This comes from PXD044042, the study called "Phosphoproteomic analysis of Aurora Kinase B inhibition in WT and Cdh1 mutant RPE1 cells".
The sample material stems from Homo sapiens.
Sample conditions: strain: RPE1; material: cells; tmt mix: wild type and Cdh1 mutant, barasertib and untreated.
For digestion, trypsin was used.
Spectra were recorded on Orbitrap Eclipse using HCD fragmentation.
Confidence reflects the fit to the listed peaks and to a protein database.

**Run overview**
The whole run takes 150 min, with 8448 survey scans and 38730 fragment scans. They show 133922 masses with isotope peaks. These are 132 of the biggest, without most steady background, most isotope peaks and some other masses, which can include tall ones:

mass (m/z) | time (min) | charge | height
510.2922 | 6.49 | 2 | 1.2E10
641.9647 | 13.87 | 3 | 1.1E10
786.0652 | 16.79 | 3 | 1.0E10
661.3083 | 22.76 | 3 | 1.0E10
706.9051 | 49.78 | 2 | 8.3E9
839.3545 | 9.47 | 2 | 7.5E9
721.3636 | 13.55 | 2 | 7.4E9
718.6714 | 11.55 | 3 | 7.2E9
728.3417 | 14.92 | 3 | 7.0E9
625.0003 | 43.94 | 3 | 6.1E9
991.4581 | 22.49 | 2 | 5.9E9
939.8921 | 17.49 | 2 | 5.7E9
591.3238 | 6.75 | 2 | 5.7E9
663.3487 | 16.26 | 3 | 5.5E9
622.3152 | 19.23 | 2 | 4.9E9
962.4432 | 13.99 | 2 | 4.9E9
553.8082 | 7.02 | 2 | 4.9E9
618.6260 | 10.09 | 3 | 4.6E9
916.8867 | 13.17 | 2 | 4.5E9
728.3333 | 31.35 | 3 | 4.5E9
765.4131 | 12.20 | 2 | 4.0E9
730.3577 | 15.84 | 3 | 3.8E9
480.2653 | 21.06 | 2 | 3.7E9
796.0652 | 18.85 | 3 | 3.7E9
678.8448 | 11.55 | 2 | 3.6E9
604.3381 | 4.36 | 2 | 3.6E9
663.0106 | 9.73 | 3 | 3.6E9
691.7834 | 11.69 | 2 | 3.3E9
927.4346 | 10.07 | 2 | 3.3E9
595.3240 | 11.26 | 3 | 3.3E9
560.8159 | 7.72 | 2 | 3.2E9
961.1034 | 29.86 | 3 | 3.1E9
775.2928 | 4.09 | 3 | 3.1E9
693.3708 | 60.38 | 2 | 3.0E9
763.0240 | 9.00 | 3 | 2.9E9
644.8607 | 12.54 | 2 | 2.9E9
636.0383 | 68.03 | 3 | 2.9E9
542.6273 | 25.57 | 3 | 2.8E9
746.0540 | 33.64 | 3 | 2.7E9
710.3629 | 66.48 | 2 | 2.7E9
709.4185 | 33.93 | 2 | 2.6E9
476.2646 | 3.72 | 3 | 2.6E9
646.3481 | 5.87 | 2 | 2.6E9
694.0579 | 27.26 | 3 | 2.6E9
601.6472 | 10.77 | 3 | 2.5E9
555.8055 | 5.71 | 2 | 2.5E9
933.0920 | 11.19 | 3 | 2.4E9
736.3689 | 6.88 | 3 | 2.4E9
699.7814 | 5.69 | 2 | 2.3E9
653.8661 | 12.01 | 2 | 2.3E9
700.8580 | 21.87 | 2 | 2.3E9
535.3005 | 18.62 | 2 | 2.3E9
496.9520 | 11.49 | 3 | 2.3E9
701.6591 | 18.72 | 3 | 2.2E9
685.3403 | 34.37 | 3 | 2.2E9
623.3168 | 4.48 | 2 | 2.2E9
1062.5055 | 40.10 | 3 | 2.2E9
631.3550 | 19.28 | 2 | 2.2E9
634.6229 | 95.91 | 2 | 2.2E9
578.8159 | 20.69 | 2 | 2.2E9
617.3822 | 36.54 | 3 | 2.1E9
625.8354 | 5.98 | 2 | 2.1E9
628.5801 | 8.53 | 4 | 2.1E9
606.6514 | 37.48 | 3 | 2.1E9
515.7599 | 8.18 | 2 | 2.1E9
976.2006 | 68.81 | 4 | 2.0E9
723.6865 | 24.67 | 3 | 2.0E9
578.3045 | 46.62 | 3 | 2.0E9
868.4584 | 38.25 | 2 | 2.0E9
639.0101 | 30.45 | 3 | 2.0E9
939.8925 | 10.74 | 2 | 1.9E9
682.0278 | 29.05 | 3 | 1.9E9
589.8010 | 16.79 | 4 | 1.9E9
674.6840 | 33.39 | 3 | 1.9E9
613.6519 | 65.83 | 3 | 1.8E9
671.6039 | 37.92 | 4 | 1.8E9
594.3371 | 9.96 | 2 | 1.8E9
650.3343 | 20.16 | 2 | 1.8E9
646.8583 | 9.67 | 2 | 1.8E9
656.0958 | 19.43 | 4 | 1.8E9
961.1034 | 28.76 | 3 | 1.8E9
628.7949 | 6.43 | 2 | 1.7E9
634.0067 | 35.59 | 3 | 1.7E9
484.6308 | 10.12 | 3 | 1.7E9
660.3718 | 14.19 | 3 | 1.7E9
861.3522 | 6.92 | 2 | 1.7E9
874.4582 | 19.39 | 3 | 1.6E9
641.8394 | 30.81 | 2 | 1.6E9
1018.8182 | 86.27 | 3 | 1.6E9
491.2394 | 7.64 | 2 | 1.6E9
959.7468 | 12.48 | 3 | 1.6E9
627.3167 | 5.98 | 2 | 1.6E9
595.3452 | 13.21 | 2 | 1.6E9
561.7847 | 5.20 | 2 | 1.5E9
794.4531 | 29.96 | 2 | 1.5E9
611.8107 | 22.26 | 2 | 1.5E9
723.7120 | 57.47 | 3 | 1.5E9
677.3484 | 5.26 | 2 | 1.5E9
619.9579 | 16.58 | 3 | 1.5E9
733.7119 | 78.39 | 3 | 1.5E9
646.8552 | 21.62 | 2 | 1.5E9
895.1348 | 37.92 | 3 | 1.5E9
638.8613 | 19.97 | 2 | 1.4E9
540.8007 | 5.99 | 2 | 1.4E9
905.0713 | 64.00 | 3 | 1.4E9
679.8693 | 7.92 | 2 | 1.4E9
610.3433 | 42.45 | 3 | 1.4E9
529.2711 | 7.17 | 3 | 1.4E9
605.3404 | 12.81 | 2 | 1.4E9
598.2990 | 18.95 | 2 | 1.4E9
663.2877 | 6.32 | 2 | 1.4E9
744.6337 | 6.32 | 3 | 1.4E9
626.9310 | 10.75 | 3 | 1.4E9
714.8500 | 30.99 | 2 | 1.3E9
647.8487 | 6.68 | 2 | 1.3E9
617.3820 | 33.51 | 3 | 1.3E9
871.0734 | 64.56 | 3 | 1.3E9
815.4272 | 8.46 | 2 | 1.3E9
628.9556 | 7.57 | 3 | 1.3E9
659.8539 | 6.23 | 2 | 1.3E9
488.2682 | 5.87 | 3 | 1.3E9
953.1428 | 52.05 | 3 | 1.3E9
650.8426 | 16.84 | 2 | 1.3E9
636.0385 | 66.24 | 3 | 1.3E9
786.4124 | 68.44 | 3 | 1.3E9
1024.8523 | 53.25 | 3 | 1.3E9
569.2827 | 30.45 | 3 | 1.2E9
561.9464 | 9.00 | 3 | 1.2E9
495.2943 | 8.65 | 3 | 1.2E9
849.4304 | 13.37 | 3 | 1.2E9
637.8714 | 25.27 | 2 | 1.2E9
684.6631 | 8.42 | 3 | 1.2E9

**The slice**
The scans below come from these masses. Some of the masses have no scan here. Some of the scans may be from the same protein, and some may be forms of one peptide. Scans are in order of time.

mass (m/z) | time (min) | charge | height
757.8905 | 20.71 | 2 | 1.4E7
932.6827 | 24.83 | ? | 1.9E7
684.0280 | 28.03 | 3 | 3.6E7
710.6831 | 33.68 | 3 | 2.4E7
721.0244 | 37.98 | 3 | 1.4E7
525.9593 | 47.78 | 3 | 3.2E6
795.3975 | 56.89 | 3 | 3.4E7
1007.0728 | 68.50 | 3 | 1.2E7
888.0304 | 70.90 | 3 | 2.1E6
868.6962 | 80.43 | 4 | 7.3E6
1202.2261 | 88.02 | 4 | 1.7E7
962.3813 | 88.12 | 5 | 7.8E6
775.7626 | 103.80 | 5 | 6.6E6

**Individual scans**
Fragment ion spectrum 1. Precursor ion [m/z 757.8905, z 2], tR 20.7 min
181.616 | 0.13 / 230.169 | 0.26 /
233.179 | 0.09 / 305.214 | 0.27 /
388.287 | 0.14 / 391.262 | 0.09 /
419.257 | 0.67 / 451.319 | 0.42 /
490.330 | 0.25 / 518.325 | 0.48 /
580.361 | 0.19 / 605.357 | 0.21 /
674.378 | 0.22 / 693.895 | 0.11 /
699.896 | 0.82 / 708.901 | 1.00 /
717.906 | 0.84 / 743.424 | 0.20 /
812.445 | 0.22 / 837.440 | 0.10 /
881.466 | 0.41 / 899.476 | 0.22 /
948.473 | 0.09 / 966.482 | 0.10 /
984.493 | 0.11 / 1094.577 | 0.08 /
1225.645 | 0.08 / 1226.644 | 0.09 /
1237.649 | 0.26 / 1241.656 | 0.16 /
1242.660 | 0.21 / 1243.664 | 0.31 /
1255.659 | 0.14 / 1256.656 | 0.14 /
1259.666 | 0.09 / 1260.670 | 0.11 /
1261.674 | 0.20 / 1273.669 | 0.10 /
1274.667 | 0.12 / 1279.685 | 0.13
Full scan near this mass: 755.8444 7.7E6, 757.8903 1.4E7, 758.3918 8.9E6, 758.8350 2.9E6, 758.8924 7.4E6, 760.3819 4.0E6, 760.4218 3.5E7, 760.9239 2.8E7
Fragment assignments: 451.319 (y1 +K(+304.21)), 580.361 (y2 +E), 743.424 (y3 +Y), 419.257 (b1 +(+304.21)-N), 518.325 (b2 +V), 605.357 (b3 +S), 812.445 (y4-H3PO4), 899.476 (y5-H3PO4), 674.378 (b4-H3PO4), 837.440 (b5-H3PO4), 966.482 (b6-H3PO4), 391.262 (a1), 490.330 (a2), 708.901 (parent-H3PO4²⁺), 305.214 (intact tag)
Leading candidate: (+304.21)-NVSS(+79.97)YEK(+304.21)
How sure: 99%
Competing matches: none
From: Protein kinase C and casein kinase substrate in neurons protein 2 (PACSIN2, Q9UNF0)

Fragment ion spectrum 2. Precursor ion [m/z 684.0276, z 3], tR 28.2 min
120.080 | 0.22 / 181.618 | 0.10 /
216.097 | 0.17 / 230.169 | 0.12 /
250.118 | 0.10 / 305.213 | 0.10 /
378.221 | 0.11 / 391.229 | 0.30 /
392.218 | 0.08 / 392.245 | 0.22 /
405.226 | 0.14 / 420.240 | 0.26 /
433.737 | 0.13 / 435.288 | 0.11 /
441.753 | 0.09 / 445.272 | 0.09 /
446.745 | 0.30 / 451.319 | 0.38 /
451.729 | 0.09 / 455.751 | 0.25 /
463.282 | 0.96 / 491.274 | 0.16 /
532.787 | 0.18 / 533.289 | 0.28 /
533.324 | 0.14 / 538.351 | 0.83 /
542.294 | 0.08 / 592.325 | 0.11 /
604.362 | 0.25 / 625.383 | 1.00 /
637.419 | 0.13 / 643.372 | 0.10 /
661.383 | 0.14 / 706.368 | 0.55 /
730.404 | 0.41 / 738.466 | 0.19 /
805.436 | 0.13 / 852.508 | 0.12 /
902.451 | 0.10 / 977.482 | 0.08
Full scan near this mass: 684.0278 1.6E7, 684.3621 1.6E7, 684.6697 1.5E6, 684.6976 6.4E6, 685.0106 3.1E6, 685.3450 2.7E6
Fragment assignments: 451.319 (y1 +K(+304.21)), 538.351 (y2 +S), 625.383 (y3 +S), 738.466 (y4 +I), 852.508 (y5 +N), 392.245 (b1 +(+304.21)-S), 463.282 (b2 +A), 661.383 (b4 +PT), 445.272 (b2-H2O), 643.372 (b4-H2O), 730.404 (b5-H3PO4), 435.288 (a2), 216.097 (int. TN), 305.213 (intact tag)
Leading candidate: (+304.21)-SAPTS(+79.97)PTATNISSK(+304.21)
How sure: 95%
Competing matches: none
From: Inactive tyrosine-protein kinase PEAK1 (PEAK1, Q9H792)

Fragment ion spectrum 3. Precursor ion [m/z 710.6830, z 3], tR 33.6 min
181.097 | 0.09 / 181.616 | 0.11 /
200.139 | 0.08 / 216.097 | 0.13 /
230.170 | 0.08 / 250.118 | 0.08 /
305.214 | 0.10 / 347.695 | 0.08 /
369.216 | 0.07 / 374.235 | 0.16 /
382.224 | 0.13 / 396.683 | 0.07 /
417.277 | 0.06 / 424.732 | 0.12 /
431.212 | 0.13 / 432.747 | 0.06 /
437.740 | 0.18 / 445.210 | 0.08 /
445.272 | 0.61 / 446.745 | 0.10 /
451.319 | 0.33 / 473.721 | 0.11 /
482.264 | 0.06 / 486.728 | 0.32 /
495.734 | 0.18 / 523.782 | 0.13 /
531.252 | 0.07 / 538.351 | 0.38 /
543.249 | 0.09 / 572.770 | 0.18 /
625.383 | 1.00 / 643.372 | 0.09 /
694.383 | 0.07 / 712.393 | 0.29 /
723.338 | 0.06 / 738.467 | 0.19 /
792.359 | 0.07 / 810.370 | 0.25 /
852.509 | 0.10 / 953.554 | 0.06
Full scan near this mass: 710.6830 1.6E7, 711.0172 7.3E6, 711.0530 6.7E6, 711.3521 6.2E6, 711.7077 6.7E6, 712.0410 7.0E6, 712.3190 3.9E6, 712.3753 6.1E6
Against scan 2, the neutral mass is about 79.97 Da heavier. The peaks in common include that scan's y1, y2, y3, y4 and y5. Moved by the same mass: that scan's b2 to 543.249.
Fragment assignments: 451.319 (y1 +K(+304.21)), 538.351 (y2 +S), 625.383 (y3 +S), 738.467 (y4 +I), 852.509 (y5 +N), 953.554 (y6 +T), 543.249 (b2 +(+304.21)-S(+79.97)A), 445.272 (b2-H3PO4), 643.372 (b4-H3PO4), 723.338 (b4-H2O), 810.370 (b5-H3PO4), 216.097 (int. TN), 305.214 (intact tag)
Leading candidate: (+304.21)-S(+79.97)APTS(+79.97)PTATNISSK(+304.21)
How sure: 95%
Competing matches: none
From: Inactive tyrosine-protein kinase PEAK1 (PEAK1, Q9H792)

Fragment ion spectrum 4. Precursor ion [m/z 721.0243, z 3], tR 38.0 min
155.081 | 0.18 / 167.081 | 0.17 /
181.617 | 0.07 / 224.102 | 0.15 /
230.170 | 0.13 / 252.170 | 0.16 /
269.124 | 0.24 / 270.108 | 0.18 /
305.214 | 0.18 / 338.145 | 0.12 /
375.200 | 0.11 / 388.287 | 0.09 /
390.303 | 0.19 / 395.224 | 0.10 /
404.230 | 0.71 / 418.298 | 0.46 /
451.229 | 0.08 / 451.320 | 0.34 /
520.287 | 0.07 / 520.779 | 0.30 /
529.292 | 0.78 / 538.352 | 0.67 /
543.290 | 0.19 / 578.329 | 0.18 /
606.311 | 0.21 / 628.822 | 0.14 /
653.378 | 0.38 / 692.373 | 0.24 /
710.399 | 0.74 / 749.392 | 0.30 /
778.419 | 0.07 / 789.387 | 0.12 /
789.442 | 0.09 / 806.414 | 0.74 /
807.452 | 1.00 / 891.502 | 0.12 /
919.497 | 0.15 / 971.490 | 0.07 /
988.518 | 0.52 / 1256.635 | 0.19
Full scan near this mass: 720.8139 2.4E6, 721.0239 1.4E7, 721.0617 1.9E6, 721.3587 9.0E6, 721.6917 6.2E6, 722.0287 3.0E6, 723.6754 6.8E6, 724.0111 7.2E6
Fragment assignments: 451.320 (y1 +K(+304.21)), 538.352 (y2 +S), 653.378 (y3 +D), 710.399 (y4 +G), 807.452 (y5 +P), 404.230 (y5²⁺), 418.298 (b1 +(+304.21)-I), 578.329 (b2 +C(+57.02)), 692.373 (b3 +N), 749.392 (b4 +G), 806.414 (b5 +G), 919.497 (b6 +L), 789.442 (y5-H2O), 395.224 (y5-H2O²⁺), 789.387 (b5-NH3), 988.518 (b7-H3PO4), 1256.635 (b10-H3PO4), 390.303 (a1), 778.419 (a5), 891.502 (a6), 155.081 (int. PG), 269.124 (int. PGN), 270.108 (int. PGD), 305.214 (intact tag)
Leading candidate: (+304.21)-IC(+57.02)NGGLS(+79.97)PGNPGDSK(+304.21)
How sure: 99%
Competing matches: none
From: Inactive tyrosine-protein kinase PEAK1 (PEAK1, Q9H792)

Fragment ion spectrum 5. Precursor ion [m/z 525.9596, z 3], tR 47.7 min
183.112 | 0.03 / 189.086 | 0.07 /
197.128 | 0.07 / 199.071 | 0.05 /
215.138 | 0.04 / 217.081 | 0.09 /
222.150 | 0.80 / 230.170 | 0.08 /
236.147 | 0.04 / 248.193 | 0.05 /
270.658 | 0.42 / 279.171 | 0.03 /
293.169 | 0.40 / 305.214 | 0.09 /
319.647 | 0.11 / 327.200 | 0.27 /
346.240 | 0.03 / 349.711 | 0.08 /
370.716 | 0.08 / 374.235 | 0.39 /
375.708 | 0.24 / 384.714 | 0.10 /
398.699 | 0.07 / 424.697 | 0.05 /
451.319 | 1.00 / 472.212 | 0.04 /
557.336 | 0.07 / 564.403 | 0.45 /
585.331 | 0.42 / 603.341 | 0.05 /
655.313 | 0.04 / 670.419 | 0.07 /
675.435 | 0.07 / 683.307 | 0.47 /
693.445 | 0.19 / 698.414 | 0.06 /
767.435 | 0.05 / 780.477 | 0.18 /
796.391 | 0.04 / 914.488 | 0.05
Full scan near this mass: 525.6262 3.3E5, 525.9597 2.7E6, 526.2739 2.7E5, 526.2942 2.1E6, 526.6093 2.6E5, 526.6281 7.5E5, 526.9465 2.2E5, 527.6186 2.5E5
Fragment assignments: 451.319 (y1 +K(+304.21)), 564.403 (y2 +I), 693.445 (y3 +E), 780.477 (y4 +S), 472.212 (b1 +(+304.21)-S(+79.97)), 683.307 (b3 +PN), 796.391 (b4 +L), 675.435 (y3-H2O), 585.331 (b3-H3PO4), 698.414 (b4-H3PO4), 914.488 (b6-H3PO4), 655.313 (a3), 189.086 (int. SE-CO), 199.071 (int. SE-H2O), 217.081 (int. SE), 305.214 (intact tag)
Leading candidate: (+304.21)-S(+79.97)PNLSEIK(+304.21)
How sure: 99%
Competing matches: none
From: Inactive tyrosine-protein kinase PEAK1 (PEAK1, Q9H792)

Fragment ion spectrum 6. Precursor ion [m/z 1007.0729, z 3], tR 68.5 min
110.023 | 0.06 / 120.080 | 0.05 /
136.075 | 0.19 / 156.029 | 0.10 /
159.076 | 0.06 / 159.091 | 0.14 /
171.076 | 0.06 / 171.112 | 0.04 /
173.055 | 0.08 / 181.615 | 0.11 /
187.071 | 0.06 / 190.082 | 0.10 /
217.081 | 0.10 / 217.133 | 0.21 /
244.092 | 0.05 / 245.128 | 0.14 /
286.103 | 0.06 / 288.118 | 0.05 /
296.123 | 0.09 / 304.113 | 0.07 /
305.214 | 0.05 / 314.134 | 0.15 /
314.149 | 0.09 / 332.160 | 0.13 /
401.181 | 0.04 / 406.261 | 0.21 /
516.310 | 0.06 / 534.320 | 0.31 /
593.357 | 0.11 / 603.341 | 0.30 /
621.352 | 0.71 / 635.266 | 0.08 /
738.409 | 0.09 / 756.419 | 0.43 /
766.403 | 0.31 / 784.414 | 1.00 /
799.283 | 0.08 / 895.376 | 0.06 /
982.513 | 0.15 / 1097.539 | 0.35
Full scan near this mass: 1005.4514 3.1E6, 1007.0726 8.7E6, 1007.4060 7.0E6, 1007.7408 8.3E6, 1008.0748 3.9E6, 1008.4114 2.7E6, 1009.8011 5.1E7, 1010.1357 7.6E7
Fragment assignments: 190.082 (y2 +NG), 895.376 (y9), 406.261 (b1 +(+304.21)-T), 534.320 (b2 +Q), 621.352 (b3 +S), 784.414 (b4 +Y), 982.513 (b6 +PT), 1097.539 (b7 +D), 173.055 (y2-NH3), 244.092 (y3-NH3), 516.310 (b2-H2O), 603.341 (b3-H2O), 766.403 (b4-H2O), 593.357 (a3), 756.419 (a4), 159.076 (int. DA-CO), 187.071 (int. DA), 217.081 (int. TD), 217.133 (int. PF-CO), 245.128 (int. PF), 286.103 (int. STD-H2O), 288.118 (int. TDA), 296.123 (int. PTD-H2O), 304.113 (int. STD), 314.134 (int. PTD), 314.149 (int. PFS-H2O), 332.160 (int. PFS), 635.266 (int. PFSSTD), 120.080 (immonium F), 136.075 (immonium Y), 159.091 (immonium W), 305.214 (intact tag)
Leading candidate: (+304.21)-TQSYPTDWS(+79.97)DDESNNPFSSTDANG
How sure: 45%
Competing matches: (+304.21)-TQSYPTDWSDDES(+79.97)NNPFSSTDANG - 40%; something else - 15%
From: Protein kinase C and casein kinase substrate in neurons protein 2 (PACSIN2, Q9UNF0), if the peptide is right

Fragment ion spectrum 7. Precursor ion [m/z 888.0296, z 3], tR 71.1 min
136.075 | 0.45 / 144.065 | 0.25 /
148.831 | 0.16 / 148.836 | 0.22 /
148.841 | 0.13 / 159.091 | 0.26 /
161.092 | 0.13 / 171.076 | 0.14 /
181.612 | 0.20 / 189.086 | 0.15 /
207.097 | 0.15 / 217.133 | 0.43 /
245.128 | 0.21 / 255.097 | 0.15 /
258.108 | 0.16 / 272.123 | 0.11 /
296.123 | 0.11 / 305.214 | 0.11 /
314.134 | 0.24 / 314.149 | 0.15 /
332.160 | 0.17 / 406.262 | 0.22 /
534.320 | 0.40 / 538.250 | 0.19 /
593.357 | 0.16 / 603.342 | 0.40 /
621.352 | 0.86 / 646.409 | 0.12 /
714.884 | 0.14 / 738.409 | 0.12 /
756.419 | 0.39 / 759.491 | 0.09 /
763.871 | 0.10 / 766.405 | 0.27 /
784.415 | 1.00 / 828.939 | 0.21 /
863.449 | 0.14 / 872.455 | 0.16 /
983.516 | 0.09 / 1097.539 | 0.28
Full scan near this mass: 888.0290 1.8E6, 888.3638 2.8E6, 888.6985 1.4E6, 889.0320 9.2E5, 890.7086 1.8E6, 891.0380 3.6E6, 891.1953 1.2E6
Fragment assignments: 207.097 (y2 +ST), 538.250 (y5 +PFS), 406.262 (b1 +(+304.21)-T), 534.320 (b2 +Q), 621.352 (b3 +S), 784.415 (b4 +Y), 1097.539 (b7 +PTD), 189.086 (y2-H2O), 603.342 (b3-H2O), 766.405 (b4-H2O), 863.449 (b5-H2O), 593.357 (a3), 756.419 (a4), 217.133 (int. PF-CO), 245.128 (int. PF), 296.123 (int. PTD-H2O), 314.134 (int. PTD), 314.149 (int. PFS-H2O), 332.160 (int. PFS), 136.075 (immonium Y), 159.091 (immonium W), 305.214 (intact tag)
Leading candidate: (+304.21)-TQSYPTDWSDDES(+79.97)NNPFSST
How sure: 50%
Competing matches: (+304.21)-TQSYPTDWS(+79.97)DDESNNPFSST - 35%; something else - 15%
From: Protein kinase C and casein kinase substrate in neurons protein 2 (PACSIN2, Q9UNF0)

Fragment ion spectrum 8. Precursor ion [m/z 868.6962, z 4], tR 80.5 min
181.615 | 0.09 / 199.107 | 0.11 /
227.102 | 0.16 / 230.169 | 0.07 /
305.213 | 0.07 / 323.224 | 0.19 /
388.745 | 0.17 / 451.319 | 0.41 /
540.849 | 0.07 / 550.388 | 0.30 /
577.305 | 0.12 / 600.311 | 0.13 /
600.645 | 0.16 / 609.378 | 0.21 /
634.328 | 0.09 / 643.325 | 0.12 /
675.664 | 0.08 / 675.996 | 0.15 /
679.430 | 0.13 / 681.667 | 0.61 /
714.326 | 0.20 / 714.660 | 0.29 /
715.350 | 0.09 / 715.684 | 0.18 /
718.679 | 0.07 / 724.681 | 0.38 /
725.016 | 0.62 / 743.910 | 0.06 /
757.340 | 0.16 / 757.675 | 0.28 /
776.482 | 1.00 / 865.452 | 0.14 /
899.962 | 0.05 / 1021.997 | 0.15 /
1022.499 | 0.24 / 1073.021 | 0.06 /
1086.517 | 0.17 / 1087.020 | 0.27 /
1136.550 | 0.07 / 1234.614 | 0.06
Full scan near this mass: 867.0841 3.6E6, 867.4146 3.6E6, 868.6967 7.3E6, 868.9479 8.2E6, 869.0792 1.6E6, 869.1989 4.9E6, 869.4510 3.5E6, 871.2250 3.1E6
Fragment assignments: no ion series assigned
Leading candidate: not identified

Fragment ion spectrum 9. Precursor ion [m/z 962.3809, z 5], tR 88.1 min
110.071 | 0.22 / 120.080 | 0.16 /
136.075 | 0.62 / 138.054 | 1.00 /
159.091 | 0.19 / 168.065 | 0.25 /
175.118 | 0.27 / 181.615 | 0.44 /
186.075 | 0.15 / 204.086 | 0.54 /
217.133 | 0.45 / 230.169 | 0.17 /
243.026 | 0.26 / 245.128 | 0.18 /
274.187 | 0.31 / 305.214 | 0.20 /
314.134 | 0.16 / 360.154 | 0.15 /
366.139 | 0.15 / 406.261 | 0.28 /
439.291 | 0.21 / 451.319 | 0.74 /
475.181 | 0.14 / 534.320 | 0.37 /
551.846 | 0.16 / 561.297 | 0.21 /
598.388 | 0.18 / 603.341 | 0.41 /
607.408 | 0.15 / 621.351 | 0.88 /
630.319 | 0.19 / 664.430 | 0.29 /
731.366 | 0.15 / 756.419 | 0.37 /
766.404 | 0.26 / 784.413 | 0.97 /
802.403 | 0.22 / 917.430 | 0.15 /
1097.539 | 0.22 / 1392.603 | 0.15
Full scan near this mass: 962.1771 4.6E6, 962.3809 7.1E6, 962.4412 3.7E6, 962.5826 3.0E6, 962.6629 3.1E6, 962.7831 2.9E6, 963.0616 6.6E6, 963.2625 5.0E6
Fragment assignments: 175.118 (y1 +R), 274.187 (y2 +V), 561.297 (y5 +GTE), 406.261 (b1 +(+304.21)-T), 534.320 (b2 +Q), 621.351 (b3 +S), 784.413 (b4 +Y), 1097.539 (b7 +PTD), 630.319 (y6-H3PO4), 731.366 (y7-H3PO4), 802.403 (y8-H3PO4), 917.430 (y9-H3PO4), 603.341 (b3-H2O), 766.404 (b4-H2O), 756.419 (a4), 217.133 (int. PF-CO), 245.128 (int. PF), 314.134 (int. PTD), 360.154 (int. PFD), 475.181 (int. PFDD), 120.080 (immonium F), 136.075 (immonium Y), 159.091 (immonium W), 305.214 (intact tag)
Leading candidate: (+304.21)-TQSYPTDWSDDESNNPFSSTDANGDS(+79.97)NPFDDDATS(+79.97)GTEVR as its M+2 isotope
How sure: 20%
Competing matches: (+304.21)-TQSYPTDWS(+79.97)DDESNNPFSSTDANGDSNPFDDDATS(+79.97)GTEVR as its M+2 isotope - 20%; (+304.21)-TQSYPTDWSDDES(+79.97)NNPFSSTDANGDSNPFDDDATS(+79.97)GTEVR as its M+2 isotope - 10%; (+304.21)-TQSYPTDWSDDESNNPFS(+79.97)STDANGDSNPFDDDATS(+79.97)GTEVR as its M+2 isotope - 10%; something else - 40%
From: Protein kinase C and casein kinase substrate in neurons protein 2 (PACSIN2, Q9UNF0), if the peptide is right

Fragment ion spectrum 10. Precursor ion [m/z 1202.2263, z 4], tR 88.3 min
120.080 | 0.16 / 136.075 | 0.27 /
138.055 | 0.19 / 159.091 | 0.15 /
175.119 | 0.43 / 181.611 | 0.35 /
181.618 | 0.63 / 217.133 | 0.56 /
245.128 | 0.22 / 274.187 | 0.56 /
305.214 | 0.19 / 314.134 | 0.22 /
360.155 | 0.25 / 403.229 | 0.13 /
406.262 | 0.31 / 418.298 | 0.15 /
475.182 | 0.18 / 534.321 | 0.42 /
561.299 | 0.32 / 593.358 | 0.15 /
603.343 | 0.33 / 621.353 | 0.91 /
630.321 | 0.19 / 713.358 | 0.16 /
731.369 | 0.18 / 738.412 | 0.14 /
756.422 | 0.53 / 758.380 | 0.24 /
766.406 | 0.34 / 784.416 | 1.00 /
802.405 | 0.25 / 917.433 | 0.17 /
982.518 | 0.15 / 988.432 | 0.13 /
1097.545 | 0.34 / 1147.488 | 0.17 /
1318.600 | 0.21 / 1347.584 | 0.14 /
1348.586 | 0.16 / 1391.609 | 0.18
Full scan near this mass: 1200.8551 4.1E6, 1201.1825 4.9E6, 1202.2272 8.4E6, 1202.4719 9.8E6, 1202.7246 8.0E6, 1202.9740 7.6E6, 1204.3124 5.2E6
Fragment assignments: 175.119 (y1 +R), 274.187 (y2 +V), 403.229 (y3 +E), 561.299 (y5 +GT), 406.262 (b1 +(+304.21)-T), 534.321 (b2 +Q), 621.353 (b3 +S), 784.416 (b4 +Y), 982.518 (b6 +PT), 1097.545 (b7 +D), 630.321 (y6-H3PO4), 731.369 (y7-H3PO4), 802.405 (y8-H3PO4), 917.433 (y9-H3PO4), 1147.488 (y11-H3PO4), 1391.609 (y13-H3PO4), 603.343 (b3-H2O), 766.406 (b4-H2O), 593.358 (a3), 756.422 (a4), 217.133 (int. PF-CO), 245.128 (int. PF), 314.134 (int. PTD), 360.155 (int. PFD), 475.182 (int. PFDD), 120.080 (immonium F), 136.075 (immonium Y), 159.091 (immonium W), 305.214 (intact tag)
Leading candidate: (+304.21)-TQSYPTDWS(+79.97)DDESNNPFSSTDANGDSNPFDDDATS(+79.97)GTEVR
How sure: 20%
Competing matches: (+304.21)-TQSYPTDWSDDESNNPFSSTDANGDS(+79.97)NPFDDDATS(+79.97)GTEVR - 15%; (+304.21)-TQSYPTDWSDDES(+79.97)NNPFSSTDANGDSNPFDDDATS(+79.97)GTEVR - 15%; (+304.21)-TQSYPTDWSDDESNNPFS(+79.97)STDANGDSNPFDDDATS(+79.97)GTEVR - 15%; something else - 35%
From: Protein kinase C and casein kinase substrate in neurons protein 2 (PACSIN2, Q9UNF0), if the peptide is right

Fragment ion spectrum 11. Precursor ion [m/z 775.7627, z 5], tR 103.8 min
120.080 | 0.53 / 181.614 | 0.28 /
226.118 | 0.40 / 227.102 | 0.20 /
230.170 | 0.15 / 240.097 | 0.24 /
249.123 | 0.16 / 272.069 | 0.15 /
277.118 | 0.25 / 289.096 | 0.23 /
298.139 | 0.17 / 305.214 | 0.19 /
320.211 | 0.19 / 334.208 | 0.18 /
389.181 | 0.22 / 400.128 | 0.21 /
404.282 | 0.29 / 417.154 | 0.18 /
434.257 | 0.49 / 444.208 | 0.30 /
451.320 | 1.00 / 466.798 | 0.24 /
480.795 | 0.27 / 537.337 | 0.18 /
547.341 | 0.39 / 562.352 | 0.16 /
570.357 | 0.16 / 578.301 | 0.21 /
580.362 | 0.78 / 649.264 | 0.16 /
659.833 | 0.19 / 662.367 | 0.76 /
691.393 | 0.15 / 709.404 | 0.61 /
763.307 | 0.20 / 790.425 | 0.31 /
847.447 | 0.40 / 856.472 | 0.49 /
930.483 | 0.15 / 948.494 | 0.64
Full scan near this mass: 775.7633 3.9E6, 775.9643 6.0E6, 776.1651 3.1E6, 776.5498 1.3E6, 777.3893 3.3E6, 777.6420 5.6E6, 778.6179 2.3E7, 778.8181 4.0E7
Fragment assignments: 451.320 (y1 +K(+304.21)), 580.362 (y2 +E), 709.404 (y3 +E), 856.472 (y4 +F), 434.257 (b1 +(+304.21)-E), 547.341 (b2 +L), 662.367 (b3 +D), 790.425 (b4 +Q), 847.447 (b5 +G), 948.494 (b6 +T), 562.352 (y2-H2O), 691.393 (y3-H2O), 930.483 (b6-H2O), 226.118 (int. PQ), 249.123 (int. FE-CO), 277.118 (int. FE), 289.096 (int. QC(+57.02)), 389.181 (int. PQY), 417.154 (int. QC(+57.02)Q), 649.264 (int. PQYME), 763.307 (int. PQYMEN), 120.080 (immonium F), 305.214 (intact tag)
Leading candidate: (+304.21)-ELDQGTPQYMENMEQVFEQC(+57.02)QQFEEK(+304.21) as its M+1 isotope
How sure: 75%
Competing matches: (+304.21)-ELDQGTPQYMEN(+0.98)MEQVFEQC(+57.02)QQFEEK(+304.21) - 5%; something else - 20%
From: Protein kinase C and casein kinase substrate in neurons protein 2 (PACSIN2, Q9UNF0)

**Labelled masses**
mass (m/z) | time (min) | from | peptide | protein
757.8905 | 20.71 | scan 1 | (+304.21)-NVSS(+79.97)YEK(+304.21) | PACSIN2
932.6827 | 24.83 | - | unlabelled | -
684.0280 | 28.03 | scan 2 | (+304.21)-SAPTS(+79.97)PTATNISSK(+304.21) | PEAK1
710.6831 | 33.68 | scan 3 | (+304.21)-S(+79.97)APTS(+79.97)PTATNISSK(+304.21) | PEAK1
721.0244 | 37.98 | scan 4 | (+304.21)-IC(+57.02)NGGLS(+79.97)PGNPGDSK(+304.21) | PEAK1
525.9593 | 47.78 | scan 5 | (+304.21)-S(+79.97)PNLSEIK(+304.21) | PEAK1
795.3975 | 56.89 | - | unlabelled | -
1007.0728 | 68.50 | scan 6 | (+304.21)-TQSYPTDWS(+79.97)DDESNNPFSSTDANG (only a guess) | PACSIN2, if the peptide is right
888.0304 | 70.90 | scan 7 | (+304.21)-TQSYPTDWSDDES(+79.97)NNPFSST (site uncertain) | PACSIN2
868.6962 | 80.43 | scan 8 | unlabelled | -
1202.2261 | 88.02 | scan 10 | (+304.21)-TQSYPTDWS(+79.97)DDESNNPFSSTDANGDSNPFDDDATS(+79.97)GTEVR (only a guess) | PACSIN2, if the peptide is right
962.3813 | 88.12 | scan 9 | (+304.21)-TQSYPTDWSDDESNNPFSSTDANGDS(+79.97)NPFDDDATS(+79.97)GTEVR as its M+2 isotope (only a guess) | PACSIN2, if the peptide is right
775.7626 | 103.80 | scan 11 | (+304.21)-ELDQGTPQYMENMEQVFEQC(+57.02)QQFEEK(+304.21) as its M+1 isotope (uncertain) | PACSIN2

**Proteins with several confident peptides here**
- Scans 1, 7 and 11: 3 peptides of Protein kinase C and casein kinase substrate in neurons protein 2 (PACSIN2, Q9UNF0). These scans cover residues 214-239 and 384-410 of its 486 residues. Scans 6, 9 and 10 may belong here too.
- Scans 2, 3, 4 and 5: 3 peptides of Inactive tyrosine-protein kinase PEAK1 (PEAK1, Q9H792). These scans cover residues 364-378, 568-581 and 587-594 of its 1746 residues.